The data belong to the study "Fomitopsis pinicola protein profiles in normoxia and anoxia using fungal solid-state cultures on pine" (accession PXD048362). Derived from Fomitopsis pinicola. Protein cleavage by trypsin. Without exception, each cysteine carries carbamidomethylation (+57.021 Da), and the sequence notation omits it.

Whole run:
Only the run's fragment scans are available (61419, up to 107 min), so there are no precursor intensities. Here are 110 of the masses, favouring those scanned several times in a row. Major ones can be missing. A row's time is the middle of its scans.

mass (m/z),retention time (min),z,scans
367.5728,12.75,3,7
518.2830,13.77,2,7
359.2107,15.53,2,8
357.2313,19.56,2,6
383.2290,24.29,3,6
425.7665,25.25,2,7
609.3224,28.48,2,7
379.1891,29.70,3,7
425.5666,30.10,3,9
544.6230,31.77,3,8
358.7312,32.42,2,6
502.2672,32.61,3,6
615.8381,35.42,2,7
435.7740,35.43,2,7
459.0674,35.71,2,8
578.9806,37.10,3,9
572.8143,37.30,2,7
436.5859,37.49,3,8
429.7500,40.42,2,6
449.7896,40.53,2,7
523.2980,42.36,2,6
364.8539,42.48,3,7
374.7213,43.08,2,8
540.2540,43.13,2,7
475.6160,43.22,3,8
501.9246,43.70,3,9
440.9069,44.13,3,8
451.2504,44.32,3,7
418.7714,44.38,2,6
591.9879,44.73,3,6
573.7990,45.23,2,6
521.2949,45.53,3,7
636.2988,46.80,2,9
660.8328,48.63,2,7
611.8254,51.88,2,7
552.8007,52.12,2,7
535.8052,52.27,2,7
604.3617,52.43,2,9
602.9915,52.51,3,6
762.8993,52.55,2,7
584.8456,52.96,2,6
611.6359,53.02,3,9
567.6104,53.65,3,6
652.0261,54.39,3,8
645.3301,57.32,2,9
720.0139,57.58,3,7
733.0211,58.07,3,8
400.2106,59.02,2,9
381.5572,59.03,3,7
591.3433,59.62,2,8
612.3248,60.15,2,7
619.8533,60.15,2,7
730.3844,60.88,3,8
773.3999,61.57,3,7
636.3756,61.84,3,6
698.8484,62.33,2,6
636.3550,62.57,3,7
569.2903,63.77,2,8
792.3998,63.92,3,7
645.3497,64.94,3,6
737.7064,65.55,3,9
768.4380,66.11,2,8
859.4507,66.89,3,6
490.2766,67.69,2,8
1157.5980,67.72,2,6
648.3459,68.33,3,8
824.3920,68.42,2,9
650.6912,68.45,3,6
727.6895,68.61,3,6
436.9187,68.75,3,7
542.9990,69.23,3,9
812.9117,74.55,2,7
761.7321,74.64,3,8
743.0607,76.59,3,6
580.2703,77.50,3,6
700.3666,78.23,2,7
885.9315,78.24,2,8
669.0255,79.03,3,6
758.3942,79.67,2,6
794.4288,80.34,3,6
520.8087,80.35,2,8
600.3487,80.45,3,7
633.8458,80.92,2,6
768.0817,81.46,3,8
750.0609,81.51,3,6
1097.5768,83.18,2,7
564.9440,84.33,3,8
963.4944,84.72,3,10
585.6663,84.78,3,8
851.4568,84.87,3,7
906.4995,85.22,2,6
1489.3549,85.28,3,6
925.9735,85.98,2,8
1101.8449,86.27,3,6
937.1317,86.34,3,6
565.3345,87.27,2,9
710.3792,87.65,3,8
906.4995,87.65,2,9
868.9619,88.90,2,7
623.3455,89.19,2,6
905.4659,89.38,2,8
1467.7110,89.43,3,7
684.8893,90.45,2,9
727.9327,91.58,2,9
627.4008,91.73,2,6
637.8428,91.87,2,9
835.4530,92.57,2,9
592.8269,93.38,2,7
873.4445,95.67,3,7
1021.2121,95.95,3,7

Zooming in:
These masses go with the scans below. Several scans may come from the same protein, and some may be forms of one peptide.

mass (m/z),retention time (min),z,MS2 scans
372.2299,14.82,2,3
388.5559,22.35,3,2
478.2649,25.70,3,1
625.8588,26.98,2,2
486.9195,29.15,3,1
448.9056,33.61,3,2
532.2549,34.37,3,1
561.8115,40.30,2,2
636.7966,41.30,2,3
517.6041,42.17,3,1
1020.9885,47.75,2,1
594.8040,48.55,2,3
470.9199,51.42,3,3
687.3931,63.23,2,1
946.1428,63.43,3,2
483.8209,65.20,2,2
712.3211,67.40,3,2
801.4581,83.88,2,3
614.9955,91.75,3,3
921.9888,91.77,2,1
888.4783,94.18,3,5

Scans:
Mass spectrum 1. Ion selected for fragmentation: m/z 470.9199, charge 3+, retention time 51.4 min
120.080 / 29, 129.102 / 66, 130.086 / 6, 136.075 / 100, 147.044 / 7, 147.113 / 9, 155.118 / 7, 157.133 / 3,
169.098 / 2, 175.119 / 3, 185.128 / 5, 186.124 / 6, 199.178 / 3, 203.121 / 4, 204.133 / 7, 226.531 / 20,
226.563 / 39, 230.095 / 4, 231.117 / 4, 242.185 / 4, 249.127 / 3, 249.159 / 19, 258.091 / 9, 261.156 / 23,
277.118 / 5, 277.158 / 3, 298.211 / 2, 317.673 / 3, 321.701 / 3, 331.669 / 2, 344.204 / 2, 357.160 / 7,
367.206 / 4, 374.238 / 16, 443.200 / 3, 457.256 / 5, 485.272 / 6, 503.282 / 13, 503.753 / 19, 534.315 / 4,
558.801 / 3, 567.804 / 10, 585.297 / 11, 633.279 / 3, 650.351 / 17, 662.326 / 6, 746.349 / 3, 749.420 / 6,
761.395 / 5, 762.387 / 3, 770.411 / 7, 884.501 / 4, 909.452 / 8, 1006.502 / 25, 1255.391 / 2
Fragment ions:
mz,ion
120.08,imm(F)
129.10,y1-H2O
130.09,y1-NH3
136.08,imm(Y)
147.11,y1
186.12,y2-H2O
204.13,y2
230.10,int(PC-CO)
242.19,int(LK)
249.16,a2
258.09,int(PC)
261.16,y3
277.12,int(FE)
277.16,b2
331.67,b5^2+
357.16,int(PCV)
374.24,y4
485.27,b4-NH3
503.28,y5
503.75,y9^2+
558.80,y10-H2O^2+
567.80,y10^2+
650.35,y6
662.33,b5
746.35,int(PCVFEL)
749.42,y7
761.40,b6
909.45,y8
1006.50,y9
Interpretation: YLKPCVFELGGK
Posterior probability: 99%
Protein: Aldehyde dehydrogenase domain-containing protein (FOMPIDRAFT_1131822, S8DT42, Fomitopsis schrenkii)

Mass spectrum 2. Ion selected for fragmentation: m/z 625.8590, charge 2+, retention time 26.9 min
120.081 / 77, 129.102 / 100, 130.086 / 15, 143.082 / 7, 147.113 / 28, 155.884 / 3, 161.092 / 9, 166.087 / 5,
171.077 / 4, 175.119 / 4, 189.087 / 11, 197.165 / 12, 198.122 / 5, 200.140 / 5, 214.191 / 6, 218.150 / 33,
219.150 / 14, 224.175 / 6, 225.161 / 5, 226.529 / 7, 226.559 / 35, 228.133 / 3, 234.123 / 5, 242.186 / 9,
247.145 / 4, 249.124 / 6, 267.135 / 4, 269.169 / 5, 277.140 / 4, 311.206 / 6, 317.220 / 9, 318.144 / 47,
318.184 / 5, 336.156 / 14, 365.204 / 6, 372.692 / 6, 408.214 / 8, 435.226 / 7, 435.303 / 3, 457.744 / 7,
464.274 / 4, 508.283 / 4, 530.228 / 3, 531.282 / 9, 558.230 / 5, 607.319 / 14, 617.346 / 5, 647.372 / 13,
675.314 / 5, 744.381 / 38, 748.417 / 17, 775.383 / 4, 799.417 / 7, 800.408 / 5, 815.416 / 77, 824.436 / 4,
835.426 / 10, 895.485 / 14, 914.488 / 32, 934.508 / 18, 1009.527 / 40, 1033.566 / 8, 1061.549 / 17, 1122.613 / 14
Fragment ions:
mz,ion
120.08,imm(F)
129.10,y1-H2O
130.09,y1-NH3
147.11,y1
200.14,y2-H2O
214.19,a2
218.15,y2
224.18,b2-H2O
225.16,b2-NH3
242.19,b2
317.22,y3
508.28,b10-H2O^2+
617.35,prec-NH3^2+
647.37,y7
748.42,y8
835.43,b8
895.49,y9
934.51,b9
1009.53,y10
1033.57,b10
1122.61,y11
Interpretation: KINFTGSSVVAK
Posterior probability: 99%
Protein: Aldehyde dehydrogenase domain-containing protein (FOMPIDRAFT_1131822, S8DT42, Fomitopsis schrenkii)

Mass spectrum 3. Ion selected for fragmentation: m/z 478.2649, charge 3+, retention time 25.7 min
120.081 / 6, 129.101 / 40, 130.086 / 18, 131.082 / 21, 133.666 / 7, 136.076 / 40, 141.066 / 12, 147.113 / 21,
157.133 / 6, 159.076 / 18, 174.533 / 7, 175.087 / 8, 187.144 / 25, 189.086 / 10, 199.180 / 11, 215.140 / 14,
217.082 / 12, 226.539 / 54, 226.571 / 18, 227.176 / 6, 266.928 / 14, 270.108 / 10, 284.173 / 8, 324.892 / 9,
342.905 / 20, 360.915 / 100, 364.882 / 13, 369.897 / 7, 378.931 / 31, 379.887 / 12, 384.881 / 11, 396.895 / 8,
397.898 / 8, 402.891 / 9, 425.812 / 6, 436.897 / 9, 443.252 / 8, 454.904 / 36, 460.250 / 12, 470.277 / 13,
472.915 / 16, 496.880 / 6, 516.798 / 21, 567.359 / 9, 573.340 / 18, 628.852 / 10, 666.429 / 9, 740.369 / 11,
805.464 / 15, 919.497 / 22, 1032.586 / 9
Fragment ions:
mz,ion
129.10,y1-H2O
130.09,y1-NH3
131.08,a2
141.07,b2-H2O
147.11,y1
159.08,b2
270.11,b3-H2O
443.25,int(SELL)
460.25,y7^2+
516.80,y8^2+
573.34,y9^2+
628.85,y10-H2O^2+
805.46,y6
919.50,y7
1032.59,y8
Interpretation: ASELLNTDKWKK
Posterior probability: 99%
Protein: Aldehyde dehydrogenase domain-containing protein (FOMPIDRAFT_1131822, S8DT42, Fomitopsis schrenkii)

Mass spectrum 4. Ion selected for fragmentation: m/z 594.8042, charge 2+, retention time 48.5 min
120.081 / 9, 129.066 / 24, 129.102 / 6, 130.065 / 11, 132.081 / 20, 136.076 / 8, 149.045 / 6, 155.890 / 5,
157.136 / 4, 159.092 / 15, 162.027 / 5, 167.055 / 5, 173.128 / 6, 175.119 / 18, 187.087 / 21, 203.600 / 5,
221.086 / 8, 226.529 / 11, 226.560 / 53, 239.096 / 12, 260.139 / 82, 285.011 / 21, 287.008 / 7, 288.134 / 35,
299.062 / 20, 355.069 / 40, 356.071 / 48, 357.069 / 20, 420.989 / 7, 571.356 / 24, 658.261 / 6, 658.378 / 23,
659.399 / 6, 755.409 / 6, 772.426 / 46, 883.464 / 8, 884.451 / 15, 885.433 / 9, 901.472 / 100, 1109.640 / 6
Fragment ions:
mz,ion
159.09,imm(W)
175.12,y1
260.14,a2
288.13,b2
571.36,y5
658.38,y6
755.41,y7-NH3
772.43,y7
883.46,y8-H2O
884.45,y8-NH3
901.47,y8
Interpretation: TWENSPLSVR
Posterior probability: 99%
Protein: Aldehyde dehydrogenase domain-containing protein (FOMPIDRAFT_1131822, S8DT42, Fomitopsis schrenkii)

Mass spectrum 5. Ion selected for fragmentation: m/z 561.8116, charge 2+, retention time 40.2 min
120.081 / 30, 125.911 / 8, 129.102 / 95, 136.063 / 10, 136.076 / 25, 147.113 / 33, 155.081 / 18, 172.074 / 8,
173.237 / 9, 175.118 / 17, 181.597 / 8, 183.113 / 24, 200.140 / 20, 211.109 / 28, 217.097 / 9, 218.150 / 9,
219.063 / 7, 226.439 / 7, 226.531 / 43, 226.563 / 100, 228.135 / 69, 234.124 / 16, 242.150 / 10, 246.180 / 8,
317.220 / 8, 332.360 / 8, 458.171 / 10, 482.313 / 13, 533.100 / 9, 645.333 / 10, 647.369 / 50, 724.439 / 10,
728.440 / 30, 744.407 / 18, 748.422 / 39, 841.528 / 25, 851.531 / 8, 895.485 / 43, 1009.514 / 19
Compared with scan 2, the neutral mass is about 128.09 Da lighter. The peaks in common include scan 2's y1, y2, y3, y7, y8, y9 and y10.
Fragment ions:
mz,ion
120.08,imm(F)
129.10,y1-H2O
147.11,y1
200.14,a2
211.11,b2-NH3
218.15,y2
228.14,b2
317.22,y3
647.37,y7
748.42,y8
895.49,y9
1009.51,y10
Interpretation: INFTGSSVVAK
Posterior probability: 99%
Protein: Aldehyde dehydrogenase domain-containing protein (FOMPIDRAFT_1131822, S8DT42, Fomitopsis schrenkii)

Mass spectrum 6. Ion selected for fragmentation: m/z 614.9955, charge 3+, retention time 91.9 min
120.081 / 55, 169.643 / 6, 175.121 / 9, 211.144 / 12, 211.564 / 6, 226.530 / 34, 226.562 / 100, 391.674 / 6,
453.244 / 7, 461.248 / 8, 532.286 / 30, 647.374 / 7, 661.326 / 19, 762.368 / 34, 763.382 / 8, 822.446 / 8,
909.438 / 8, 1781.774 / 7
Fragment ions:
mz,ion
120.08,imm(F)
175.12,y1
211.14,int(LP)
453.24,b6
461.25,y4
532.29,y5
661.33,y6
762.37,y7
909.44,y8
Interpretation: AGGPGLPLSALFTEASAQR
Posterior probability: 90%
Protein: Aldehyde dehydrogenase domain-containing protein (FOMPIDRAFT_1131822, S8DT42, Fomitopsis schrenkii)

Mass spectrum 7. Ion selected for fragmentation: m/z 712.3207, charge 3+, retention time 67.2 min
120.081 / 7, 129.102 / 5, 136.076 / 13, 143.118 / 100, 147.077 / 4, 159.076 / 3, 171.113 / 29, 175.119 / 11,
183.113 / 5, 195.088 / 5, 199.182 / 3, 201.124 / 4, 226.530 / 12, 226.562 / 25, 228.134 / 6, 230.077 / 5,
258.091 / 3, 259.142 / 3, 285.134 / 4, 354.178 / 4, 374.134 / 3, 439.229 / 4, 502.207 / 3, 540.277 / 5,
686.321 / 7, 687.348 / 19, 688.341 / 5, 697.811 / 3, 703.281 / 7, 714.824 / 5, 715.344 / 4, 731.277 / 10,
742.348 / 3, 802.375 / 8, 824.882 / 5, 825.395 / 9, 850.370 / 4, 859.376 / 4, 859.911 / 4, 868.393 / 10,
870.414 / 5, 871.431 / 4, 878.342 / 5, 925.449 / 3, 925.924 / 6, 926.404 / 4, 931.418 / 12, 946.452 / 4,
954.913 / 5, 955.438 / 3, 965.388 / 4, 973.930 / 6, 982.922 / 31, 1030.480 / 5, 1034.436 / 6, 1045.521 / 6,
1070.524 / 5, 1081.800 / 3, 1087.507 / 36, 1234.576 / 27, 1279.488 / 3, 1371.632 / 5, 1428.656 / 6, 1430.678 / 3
Fragment ions:
mz,ion
120.08,imm(F)
136.08,imm(Y)
143.12,a2
171.11,b2
175.12,y1
195.09,int(GH)
228.13,b3
230.08,int(GGD)
259.14,y2-NH3
285.13,int(HF)
439.23,y3
540.28,y4
686.32,y11^2+
687.35,y5
714.82,y12^2+
802.38,y6
824.88,y14^2+
859.38,y15-H2O^2+
868.39,y15^2+
931.42,y7
973.93,y18-H2O^2+
982.92,y18^2+
1030.48,y8
1087.51,y9
1234.58,y10
1371.63,y11
1428.66,y12
Interpretation: GLGGDSGYGHFGVEDFTYTR
Posterior probability: 99%
Protein: Aldehyde dehydrogenase domain-containing protein (FOMPIDRAFT_1131822, S8DT42, Fomitopsis schrenkii)

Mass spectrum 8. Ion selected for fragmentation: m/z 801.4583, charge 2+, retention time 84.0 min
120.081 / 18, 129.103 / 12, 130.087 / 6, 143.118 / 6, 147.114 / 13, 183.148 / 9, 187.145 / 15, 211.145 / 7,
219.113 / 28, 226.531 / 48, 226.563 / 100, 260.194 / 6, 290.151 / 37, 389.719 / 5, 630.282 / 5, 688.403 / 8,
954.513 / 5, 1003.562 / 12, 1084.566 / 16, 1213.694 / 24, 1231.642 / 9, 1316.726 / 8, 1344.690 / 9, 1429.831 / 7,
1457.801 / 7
Fragment ions:
mz,ion
120.08,imm(F)
129.10,y1-H2O
130.09,y1-NH3
147.11,y1
219.11,b2
260.19,y2
290.15,b3
1003.56,y9
1213.69,y11
Interpretation: AFAVPIICGNTVVLK
Posterior probability: 90%
Protein: Aldehyde dehydrogenase domain-containing protein (FOMPIDRAFT_1131822, S8DT42, Fomitopsis schrenkii)

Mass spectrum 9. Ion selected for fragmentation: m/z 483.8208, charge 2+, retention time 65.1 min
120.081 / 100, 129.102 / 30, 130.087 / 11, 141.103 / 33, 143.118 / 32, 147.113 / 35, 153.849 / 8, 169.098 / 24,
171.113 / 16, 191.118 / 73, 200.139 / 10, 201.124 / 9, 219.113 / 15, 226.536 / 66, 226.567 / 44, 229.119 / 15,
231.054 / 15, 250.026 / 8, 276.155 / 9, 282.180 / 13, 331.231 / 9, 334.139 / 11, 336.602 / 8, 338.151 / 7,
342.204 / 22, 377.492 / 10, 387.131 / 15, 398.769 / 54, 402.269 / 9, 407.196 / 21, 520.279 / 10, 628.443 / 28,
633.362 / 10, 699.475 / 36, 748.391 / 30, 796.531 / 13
Fragment ions:
mz,ion
129.10,y1-H2O
130.09,y1-NH3
143.12,a2
147.11,y1
171.11,b2
282.18,int(PAL)
331.23,y3
398.77,y8^2+
402.27,y4
628.44,y6
699.48,y7
796.53,y8
Interpretation: VAPALLAALK
Posterior probability: 99%
Protein: Aldehyde dehydrogenase domain-containing protein (FOMPIDRAFT_1131822, S8DT42, Fomitopsis schrenkii)
Probably mixed in: AFDLLMEK, 2+, precursor 483.75. Ions: b2 219.11, y2 276.16, b3 334.14, y3 407.20, y4 520.28, y5 633.36, y6 748.39

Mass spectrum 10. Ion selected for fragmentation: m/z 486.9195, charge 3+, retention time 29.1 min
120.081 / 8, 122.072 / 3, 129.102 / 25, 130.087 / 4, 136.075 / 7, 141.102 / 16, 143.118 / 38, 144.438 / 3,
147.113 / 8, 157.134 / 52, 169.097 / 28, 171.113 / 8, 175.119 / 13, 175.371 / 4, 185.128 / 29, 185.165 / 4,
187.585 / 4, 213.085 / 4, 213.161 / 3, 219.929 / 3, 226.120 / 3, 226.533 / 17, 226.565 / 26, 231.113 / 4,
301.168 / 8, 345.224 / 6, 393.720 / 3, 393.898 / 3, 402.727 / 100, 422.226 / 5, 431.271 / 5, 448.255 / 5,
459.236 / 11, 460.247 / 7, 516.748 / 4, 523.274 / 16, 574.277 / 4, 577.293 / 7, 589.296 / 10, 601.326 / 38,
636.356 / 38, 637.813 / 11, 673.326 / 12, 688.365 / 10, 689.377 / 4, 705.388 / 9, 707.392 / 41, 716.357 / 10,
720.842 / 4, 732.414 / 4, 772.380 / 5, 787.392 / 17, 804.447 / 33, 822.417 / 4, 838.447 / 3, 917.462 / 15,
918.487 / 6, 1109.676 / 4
Fragment ions:
mz,ion
157.13,a2
175.12,y1
185.13,b2
448.26,y4
459.24,y8^2+
516.75,y9^2+
577.29,y5
637.81,y11^2+
673.33,y12^2+
688.37,y6-NH3
705.39,y6
917.46,y8
Interpretation: LALEDPDKESVSR
Posterior probability: 99%
Protein: Asteroid domain-containing protein (FOMPIDRAFT_1038971, S8DRS0, Fomitopsis schrenkii)
Probably mixed in: GIPAITTSSK, 2+, precursor 487.78. Ions: y1 147.11, b2 171.11, y4 422.23, y5 523.27, y6 636.36, y7 707.39, y8 804.45

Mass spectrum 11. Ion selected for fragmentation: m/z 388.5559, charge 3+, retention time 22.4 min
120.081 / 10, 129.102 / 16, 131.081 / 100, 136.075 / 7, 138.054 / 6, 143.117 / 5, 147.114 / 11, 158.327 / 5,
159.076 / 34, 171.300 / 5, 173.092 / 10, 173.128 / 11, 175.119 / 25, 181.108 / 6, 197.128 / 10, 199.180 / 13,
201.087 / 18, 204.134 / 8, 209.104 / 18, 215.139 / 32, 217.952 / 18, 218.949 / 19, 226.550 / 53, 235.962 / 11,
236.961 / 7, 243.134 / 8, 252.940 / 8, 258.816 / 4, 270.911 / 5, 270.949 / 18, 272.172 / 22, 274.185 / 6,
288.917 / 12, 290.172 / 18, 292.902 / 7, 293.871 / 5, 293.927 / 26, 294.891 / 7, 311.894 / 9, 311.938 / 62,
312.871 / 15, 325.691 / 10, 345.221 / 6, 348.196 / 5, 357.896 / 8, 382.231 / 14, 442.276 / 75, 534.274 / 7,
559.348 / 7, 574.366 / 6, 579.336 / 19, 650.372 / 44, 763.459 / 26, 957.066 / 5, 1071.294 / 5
Fragment ions:
mz,ion
131.08,a2
159.08,b2
173.09,int(AE-CO)
175.12,y1
181.11,int(AH-CO)
201.09,int(AE)
209.10,int(AH)
215.14,int(EI-CO)
243.13,int(EI)
274.19,y2
290.17,y5^2+
325.69,y6^2+
345.22,y3
382.23,y7^2+
442.28,y4
579.34,y5
650.37,y6
763.46,y7
Interpretation: SAEIIAHPAVR
Posterior probability: 99%
Protein: Aldehyde dehydrogenase domain-containing protein (FOMPIDRAFT_1131822, S8DT42, Fomitopsis schrenkii)

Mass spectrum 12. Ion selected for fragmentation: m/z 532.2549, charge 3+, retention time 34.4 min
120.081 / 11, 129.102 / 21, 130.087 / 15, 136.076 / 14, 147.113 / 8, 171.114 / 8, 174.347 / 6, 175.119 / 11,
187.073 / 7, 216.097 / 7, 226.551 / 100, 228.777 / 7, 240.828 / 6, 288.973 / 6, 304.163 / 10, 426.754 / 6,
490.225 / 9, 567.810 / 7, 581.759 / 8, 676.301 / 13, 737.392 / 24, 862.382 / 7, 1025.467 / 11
Fragment ions:
mz,ion
136.08,imm(Y)
171.11,b2
175.12,y1
304.16,y2
490.23,y4
581.76,y10^2+
676.30,y6
862.38,y8
1025.47,y9
Interpretation: LGVYHYSVGEGEER
Posterior probability: 99%
Protein: RRM domain-containing protein (FOMPIDRAFT_1155185, S8G597, Fomitopsis schrenkii)

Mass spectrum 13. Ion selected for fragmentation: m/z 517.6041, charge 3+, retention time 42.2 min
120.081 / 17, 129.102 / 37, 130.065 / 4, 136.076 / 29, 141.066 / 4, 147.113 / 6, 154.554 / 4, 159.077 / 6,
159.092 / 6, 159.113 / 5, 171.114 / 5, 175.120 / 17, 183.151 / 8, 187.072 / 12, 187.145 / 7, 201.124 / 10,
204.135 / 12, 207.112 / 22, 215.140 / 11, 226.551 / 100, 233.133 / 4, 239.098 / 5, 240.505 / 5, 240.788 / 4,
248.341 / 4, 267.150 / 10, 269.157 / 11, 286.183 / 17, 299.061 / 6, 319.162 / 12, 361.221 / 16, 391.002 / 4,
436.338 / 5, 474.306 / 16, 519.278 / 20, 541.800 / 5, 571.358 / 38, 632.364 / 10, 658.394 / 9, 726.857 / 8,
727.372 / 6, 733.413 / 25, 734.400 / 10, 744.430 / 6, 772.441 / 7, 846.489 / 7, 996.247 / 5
Compared with scan 4, this peptide measures about 362.20 Da heavier. The peaks in common include that scan's y1, y5, y6 and y7.
Fragment ions:
mz,ion
136.08,imm(Y)
159.09,imm(W)
175.12,y1
207.11,a2
286.18,y5^2+
361.22,y3
474.31,y4
571.36,y5
658.39,y6
772.44,y7
Interpretation: AYKTWENSPLSVR
Posterior probability: 99%
Protein: Aldehyde dehydrogenase domain-containing protein (FOMPIDRAFT_1131822, S8DT42, Fomitopsis schrenkii)

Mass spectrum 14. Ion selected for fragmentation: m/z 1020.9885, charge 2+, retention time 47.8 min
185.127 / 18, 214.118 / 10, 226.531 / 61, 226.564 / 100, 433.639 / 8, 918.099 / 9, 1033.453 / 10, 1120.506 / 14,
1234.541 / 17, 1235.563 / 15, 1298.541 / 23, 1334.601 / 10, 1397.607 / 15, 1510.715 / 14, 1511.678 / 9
Fragment ions:
mz,ion
185.13,b2
1120.51,y10-CH4SO
1234.54,y11-CH4SO
1298.54,y11
1397.61,y12
1510.72,y13
Interpretation: AITSSALVNSGQICM(ox)STER
Posterior probability: 60%
Protein: Aldehyde dehydrogenase domain-containing protein (FOMPIDRAFT_1131822, S8DT42, Fomitopsis schrenkii), if the peptide is right

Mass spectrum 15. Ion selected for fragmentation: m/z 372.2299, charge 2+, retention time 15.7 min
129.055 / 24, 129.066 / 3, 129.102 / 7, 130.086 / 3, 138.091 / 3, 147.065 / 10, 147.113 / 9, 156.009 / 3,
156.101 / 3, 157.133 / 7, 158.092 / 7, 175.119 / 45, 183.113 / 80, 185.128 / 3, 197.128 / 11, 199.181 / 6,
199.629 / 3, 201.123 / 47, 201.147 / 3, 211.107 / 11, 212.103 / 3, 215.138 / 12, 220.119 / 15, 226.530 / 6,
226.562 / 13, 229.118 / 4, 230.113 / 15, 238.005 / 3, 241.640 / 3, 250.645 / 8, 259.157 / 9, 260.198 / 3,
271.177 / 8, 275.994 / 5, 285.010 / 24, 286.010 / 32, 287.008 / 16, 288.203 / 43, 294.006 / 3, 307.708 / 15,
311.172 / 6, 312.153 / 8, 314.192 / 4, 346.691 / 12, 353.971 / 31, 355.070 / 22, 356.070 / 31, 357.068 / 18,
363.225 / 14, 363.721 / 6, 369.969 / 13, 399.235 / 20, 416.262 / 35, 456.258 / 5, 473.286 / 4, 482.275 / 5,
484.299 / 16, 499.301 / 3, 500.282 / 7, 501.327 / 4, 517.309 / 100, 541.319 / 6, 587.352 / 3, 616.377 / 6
Fragment ions:
mz,ion
158.09,y1-NH3
175.12,y1
311.17,b3-NH3
363.23,prec-H2O^2+
363.72,prec-NH3^2+
399.24,b4
416.26,y4
Interpretation: QKAAAVR
Posterior probability: 25%
Protein: Actin-related protein 2/3 complex subunit 5 (DAEQUDRAFT_693447, A0A165P871, Daedalea quercina), if the peptide is right

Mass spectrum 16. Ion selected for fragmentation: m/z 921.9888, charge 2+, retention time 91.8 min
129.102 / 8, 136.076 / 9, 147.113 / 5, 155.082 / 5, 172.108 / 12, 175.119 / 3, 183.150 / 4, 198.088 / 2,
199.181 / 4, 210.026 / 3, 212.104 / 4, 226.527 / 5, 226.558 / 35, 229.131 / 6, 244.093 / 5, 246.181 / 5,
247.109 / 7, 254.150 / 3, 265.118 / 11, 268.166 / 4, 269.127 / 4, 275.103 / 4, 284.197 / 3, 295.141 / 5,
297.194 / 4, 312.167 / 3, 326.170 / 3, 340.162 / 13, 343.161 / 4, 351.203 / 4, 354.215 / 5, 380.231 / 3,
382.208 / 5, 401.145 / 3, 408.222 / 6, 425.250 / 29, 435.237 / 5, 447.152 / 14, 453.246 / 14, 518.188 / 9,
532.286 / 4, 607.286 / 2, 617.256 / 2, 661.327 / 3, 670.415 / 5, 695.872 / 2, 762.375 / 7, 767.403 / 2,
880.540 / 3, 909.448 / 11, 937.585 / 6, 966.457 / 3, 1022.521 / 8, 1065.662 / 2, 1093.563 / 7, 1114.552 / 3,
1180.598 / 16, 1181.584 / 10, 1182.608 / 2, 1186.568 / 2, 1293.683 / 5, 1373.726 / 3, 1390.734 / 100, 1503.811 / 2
The same neutral mass as scan 6, in a different charge state and at about the same time. Recurring here: scan 6's b6, y1, y5, y6, y7 and y8.
Fragment ions:
mz,ion
155.08,int(GP)
175.12,y1
212.10,int(GGP)
268.17,int(PGL)
269.13,int(GGPG)
312.17,a5
340.16,b5
425.25,a6
435.24,b6-H2O
453.25,b6
532.29,y5
661.33,y6
695.87,y13^2+
762.38,y7
909.45,y8
1022.52,y9
1093.56,y10
1180.60,y11
1293.68,y12
1390.73,y13
1503.81,y14
Interpretation: AGGPGLPLSALFTEASAQR
Posterior probability: 99%
Protein: Aldehyde dehydrogenase domain-containing protein (FOMPIDRAFT_1131822, S8DT42, Fomitopsis schrenkii)

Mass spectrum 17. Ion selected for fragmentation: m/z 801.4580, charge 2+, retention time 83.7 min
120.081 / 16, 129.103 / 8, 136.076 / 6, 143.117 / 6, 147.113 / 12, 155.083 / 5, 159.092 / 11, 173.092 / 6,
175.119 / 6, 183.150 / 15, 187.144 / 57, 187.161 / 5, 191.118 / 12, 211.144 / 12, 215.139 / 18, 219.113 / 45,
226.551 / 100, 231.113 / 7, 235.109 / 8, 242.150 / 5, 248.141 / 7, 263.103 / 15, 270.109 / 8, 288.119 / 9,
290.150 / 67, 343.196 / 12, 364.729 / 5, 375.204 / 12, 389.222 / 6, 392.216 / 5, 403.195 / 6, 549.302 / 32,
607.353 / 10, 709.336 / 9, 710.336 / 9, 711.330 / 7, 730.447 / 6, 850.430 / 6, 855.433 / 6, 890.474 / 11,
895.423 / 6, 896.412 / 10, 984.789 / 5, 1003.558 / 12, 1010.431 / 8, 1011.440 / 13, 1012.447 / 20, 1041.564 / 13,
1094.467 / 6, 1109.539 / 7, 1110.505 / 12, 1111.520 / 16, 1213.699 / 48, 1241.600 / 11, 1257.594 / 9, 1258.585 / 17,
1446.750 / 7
Same precursor as scan 8 and at about the same time. Recurring here: scan 8's b2, b3, y1, y9 and y11.
Fragment ions:
mz,ion
120.08,imm(F)
129.10,y1-H2O
147.11,y1
191.12,a2
219.11,b2
290.15,b3
389.22,b4
607.35,y11^2+
730.45,y7
890.47,y8
1003.56,y9
1213.70,y11
Interpretation: AFAVPIICGNTVVLK
Posterior probability: 99%
Protein: Aldehyde dehydrogenase domain-containing protein (FOMPIDRAFT_1131822, S8DT42, Fomitopsis schrenkii)

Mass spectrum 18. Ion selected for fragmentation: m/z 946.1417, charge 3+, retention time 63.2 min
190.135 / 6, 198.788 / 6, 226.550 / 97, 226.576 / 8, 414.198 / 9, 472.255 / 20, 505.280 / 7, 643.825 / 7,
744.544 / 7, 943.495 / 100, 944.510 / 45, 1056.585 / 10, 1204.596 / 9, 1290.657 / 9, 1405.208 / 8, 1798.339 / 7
Fragment ions:
mz,ion
414.20,b5
472.26,y9^2+
505.28,y4
943.50,y9
1056.59,y10
1290.66,y12
Interpretation: VDAGAVDQLKGETYVSM(ox)LPGGQVTTQR
Posterior probability: 60%
Protein: Aldehyde dehydrogenase domain-containing protein (FOMPIDRAFT_1131822, S8DT42, Fomitopsis schrenkii), if the peptide is right

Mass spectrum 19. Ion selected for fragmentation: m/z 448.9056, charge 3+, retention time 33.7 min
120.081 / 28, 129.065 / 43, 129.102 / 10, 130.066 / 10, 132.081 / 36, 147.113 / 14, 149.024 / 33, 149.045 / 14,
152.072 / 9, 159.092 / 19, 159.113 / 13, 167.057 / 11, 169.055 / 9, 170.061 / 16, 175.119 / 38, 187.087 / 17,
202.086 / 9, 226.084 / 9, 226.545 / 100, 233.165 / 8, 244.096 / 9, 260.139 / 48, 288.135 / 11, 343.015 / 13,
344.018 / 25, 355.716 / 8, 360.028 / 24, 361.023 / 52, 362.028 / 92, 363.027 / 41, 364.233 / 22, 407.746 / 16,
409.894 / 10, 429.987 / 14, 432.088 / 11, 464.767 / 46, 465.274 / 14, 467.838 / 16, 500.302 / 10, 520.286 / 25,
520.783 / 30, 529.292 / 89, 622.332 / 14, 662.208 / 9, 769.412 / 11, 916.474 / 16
Fragment ions:
mz,ion
159.09,imm(W)
175.12,y1
260.14,a2
288.14,b2
355.72,y6-NH3^2+
364.23,y6^2+
407.75,y7^2+
464.77,y8^2+
520.29,y9-H2O^2+
520.78,y9-NH3^2+
529.29,y9^2+
622.33,y10^2+
Interpretation: TWENSPLSVRR
Posterior probability: 99%
Protein: Aldehyde dehydrogenase domain-containing protein (FOMPIDRAFT_1131822, S8DT42, Fomitopsis schrenkii)

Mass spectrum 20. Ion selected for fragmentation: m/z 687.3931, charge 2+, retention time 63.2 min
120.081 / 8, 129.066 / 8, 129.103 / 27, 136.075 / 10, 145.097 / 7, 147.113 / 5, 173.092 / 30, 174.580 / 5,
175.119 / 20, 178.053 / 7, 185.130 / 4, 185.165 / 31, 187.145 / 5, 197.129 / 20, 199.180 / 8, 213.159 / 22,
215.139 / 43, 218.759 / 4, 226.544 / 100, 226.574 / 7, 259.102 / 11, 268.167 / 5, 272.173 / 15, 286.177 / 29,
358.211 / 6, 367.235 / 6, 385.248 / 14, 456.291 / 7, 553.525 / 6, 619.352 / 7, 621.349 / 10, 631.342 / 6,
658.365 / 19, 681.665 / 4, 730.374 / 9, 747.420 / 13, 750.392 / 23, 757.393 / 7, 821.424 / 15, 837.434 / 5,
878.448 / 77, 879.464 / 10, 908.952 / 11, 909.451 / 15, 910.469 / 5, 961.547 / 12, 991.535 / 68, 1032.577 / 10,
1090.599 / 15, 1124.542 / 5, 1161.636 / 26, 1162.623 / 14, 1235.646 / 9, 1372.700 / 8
Fragment ions:
mz,ion
136.08,imm(Y)
175.12,y1
185.17,a2
213.16,b2
268.17,int(ATL-H2O)
272.17,y2
286.18,int(ATL)
385.25,y3
456.29,y4
619.35,y5
730.37,y6-NH3
747.42,y6
961.55,y8
1032.58,y9
1161.64,y10
Interpretation: IVEATLQYAIPR
Posterior probability: 99%
Protein: Asteroid domain-containing protein (FOMPIDRAFT_1038971, S8DRS0, Fomitopsis schrenkii)
Probably mixed in: EIGSNVSHEDIKEFLWR, 3+, precursor 687.01. Ions: y4 621.35, y5 750.39, y9 1235.65, y10 1372.70

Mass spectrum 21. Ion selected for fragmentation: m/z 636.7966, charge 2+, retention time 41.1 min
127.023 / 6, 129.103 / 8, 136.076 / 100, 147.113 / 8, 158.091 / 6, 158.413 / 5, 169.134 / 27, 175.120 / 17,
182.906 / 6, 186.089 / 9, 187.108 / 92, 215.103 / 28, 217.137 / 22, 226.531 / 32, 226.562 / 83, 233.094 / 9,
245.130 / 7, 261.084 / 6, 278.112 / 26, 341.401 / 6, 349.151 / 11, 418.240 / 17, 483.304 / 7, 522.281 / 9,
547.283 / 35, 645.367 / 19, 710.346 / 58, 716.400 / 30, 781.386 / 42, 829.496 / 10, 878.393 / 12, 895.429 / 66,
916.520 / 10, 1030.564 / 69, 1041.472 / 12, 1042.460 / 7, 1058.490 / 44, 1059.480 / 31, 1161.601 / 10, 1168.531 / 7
Fragment ions:
mz,ion
136.08,imm(Y)
158.09,y1-NH3
175.12,y1
186.09,int(NA)
187.11,a2
215.10,b2
278.11,int(YN)
349.15,int(YNA)
418.24,y4
547.28,y5
710.35,y6
781.39,y7
878.39,y8-NH3
895.43,y8
1041.47,y9-NH3
1058.49,y9
Interpretation: DVYNAYETAAR
Posterior probability: 99%
Protein: Aldehyde dehydrogenase domain-containing protein (FOMPIDRAFT_1131822, S8DT42, Fomitopsis schrenkii)

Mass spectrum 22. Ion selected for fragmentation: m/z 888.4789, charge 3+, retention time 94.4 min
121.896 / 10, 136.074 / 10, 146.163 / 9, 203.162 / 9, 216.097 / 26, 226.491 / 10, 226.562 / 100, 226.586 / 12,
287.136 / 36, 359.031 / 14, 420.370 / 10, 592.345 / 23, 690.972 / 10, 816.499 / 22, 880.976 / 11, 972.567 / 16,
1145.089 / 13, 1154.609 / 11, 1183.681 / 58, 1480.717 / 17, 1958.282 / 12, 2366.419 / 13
Fragment ions:
mz,ion
216.10,b2
287.14,b3
592.35,y11^2+
816.50,y7
972.57,y9
1183.68,y11
1480.72,b14
Interpretation: SQALM(ox)AELLHEAGLPNGVLNIISTR
Posterior probability: 60%
Protein: Aldehyde dehydrogenase domain-containing protein (FOMPIDRAFT_1131822, S8DT42, Fomitopsis schrenkii), if the peptide is right

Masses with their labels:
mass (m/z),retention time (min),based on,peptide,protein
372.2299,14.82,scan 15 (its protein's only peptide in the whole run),QKAAAVR (only a guess),"Actin-related protein 2/3 complex subunit 5 (A0A165P871), if the peptide is right (rests on one peptide)"
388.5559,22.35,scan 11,SAEIIAHPAVR,Aldehyde dehydrogenase domain-containing protein (S8DT42)
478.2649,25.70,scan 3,ASELLNTDKWKK,Aldehyde dehydrogenase domain-containing protein (S8DT42)
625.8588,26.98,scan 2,KINFTGSSVVAK,Aldehyde dehydrogenase domain-containing protein (S8DT42)
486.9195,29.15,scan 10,LALEDPDKESVSR,Asteroid domain-containing protein (S8DRS0)
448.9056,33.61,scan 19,TWENSPLSVRR,Aldehyde dehydrogenase domain-containing protein (S8DT42)
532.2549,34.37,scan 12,LGVYHYSVGEGEER,RRM domain-containing protein (S8G597)
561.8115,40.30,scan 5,INFTGSSVVAK,Aldehyde dehydrogenase domain-containing protein (S8DT42)
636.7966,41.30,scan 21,DVYNAYETAAR,Aldehyde dehydrogenase domain-containing protein (S8DT42)
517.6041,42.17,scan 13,AYKTWENSPLSVR,Aldehyde dehydrogenase domain-containing protein (S8DT42)
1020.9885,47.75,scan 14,AITSSALVNSGQICM(ox)STER (uncertain),"Aldehyde dehydrogenase domain-containing protein (S8DT42), if the peptide is right"
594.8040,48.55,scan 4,TWENSPLSVR,Aldehyde dehydrogenase domain-containing protein (S8DT42)
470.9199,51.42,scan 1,YLKPCVFELGGK,Aldehyde dehydrogenase domain-containing protein (S8DT42)
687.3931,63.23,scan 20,IVEATLQYAIPR,Asteroid domain-containing protein (S8DRS0)
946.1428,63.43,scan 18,VDAGAVDQLKGETYVSM(ox)LPGGQVTTQR (uncertain),"Aldehyde dehydrogenase domain-containing protein (S8DT42), if the peptide is right"
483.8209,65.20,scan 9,VAPALLAALK,Aldehyde dehydrogenase domain-containing protein (S8DT42)
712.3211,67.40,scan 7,GLGGDSGYGHFGVEDFTYTR,Aldehyde dehydrogenase domain-containing protein (S8DT42)
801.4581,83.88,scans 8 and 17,AFAVPIICGNTVVLK,Aldehyde dehydrogenase domain-containing protein (S8DT42)
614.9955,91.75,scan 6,AGGPGLPLSALFTEASAQR,Aldehyde dehydrogenase domain-containing protein (S8DT42)
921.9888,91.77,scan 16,AGGPGLPLSALFTEASAQR,Aldehyde dehydrogenase domain-containing protein (S8DT42)
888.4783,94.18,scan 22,SQALM(ox)AELLHEAGLPNGVLNIISTR (uncertain),"Aldehyde dehydrogenase domain-containing protein (S8DT42), if the peptide is right"

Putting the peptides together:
- Scans 1, 2, 3, 4, 5, 6, 7, 8, 9, 11, 13, 16, 17, 19 and 21: 13 peptides of Aldehyde dehydrogenase domain-containing protein (FOMPIDRAFT_1131822, S8DT42, Fomitopsis schrenkii). These scans cover residues 58-71, 77-88, 166-180, 220-242, 251-262, 304-313, 321-339, 420-430 and 459-478 of its 494 residues. Scans 14, 18 and 22 may belong here too.
- Scans 10 and 20: 2 peptides of Asteroid domain-containing protein (FOMPIDRAFT_1038971, S8DRS0, Fomitopsis schrenkii). These scans cover residues 394-405 and 491-503 of its 852 residues.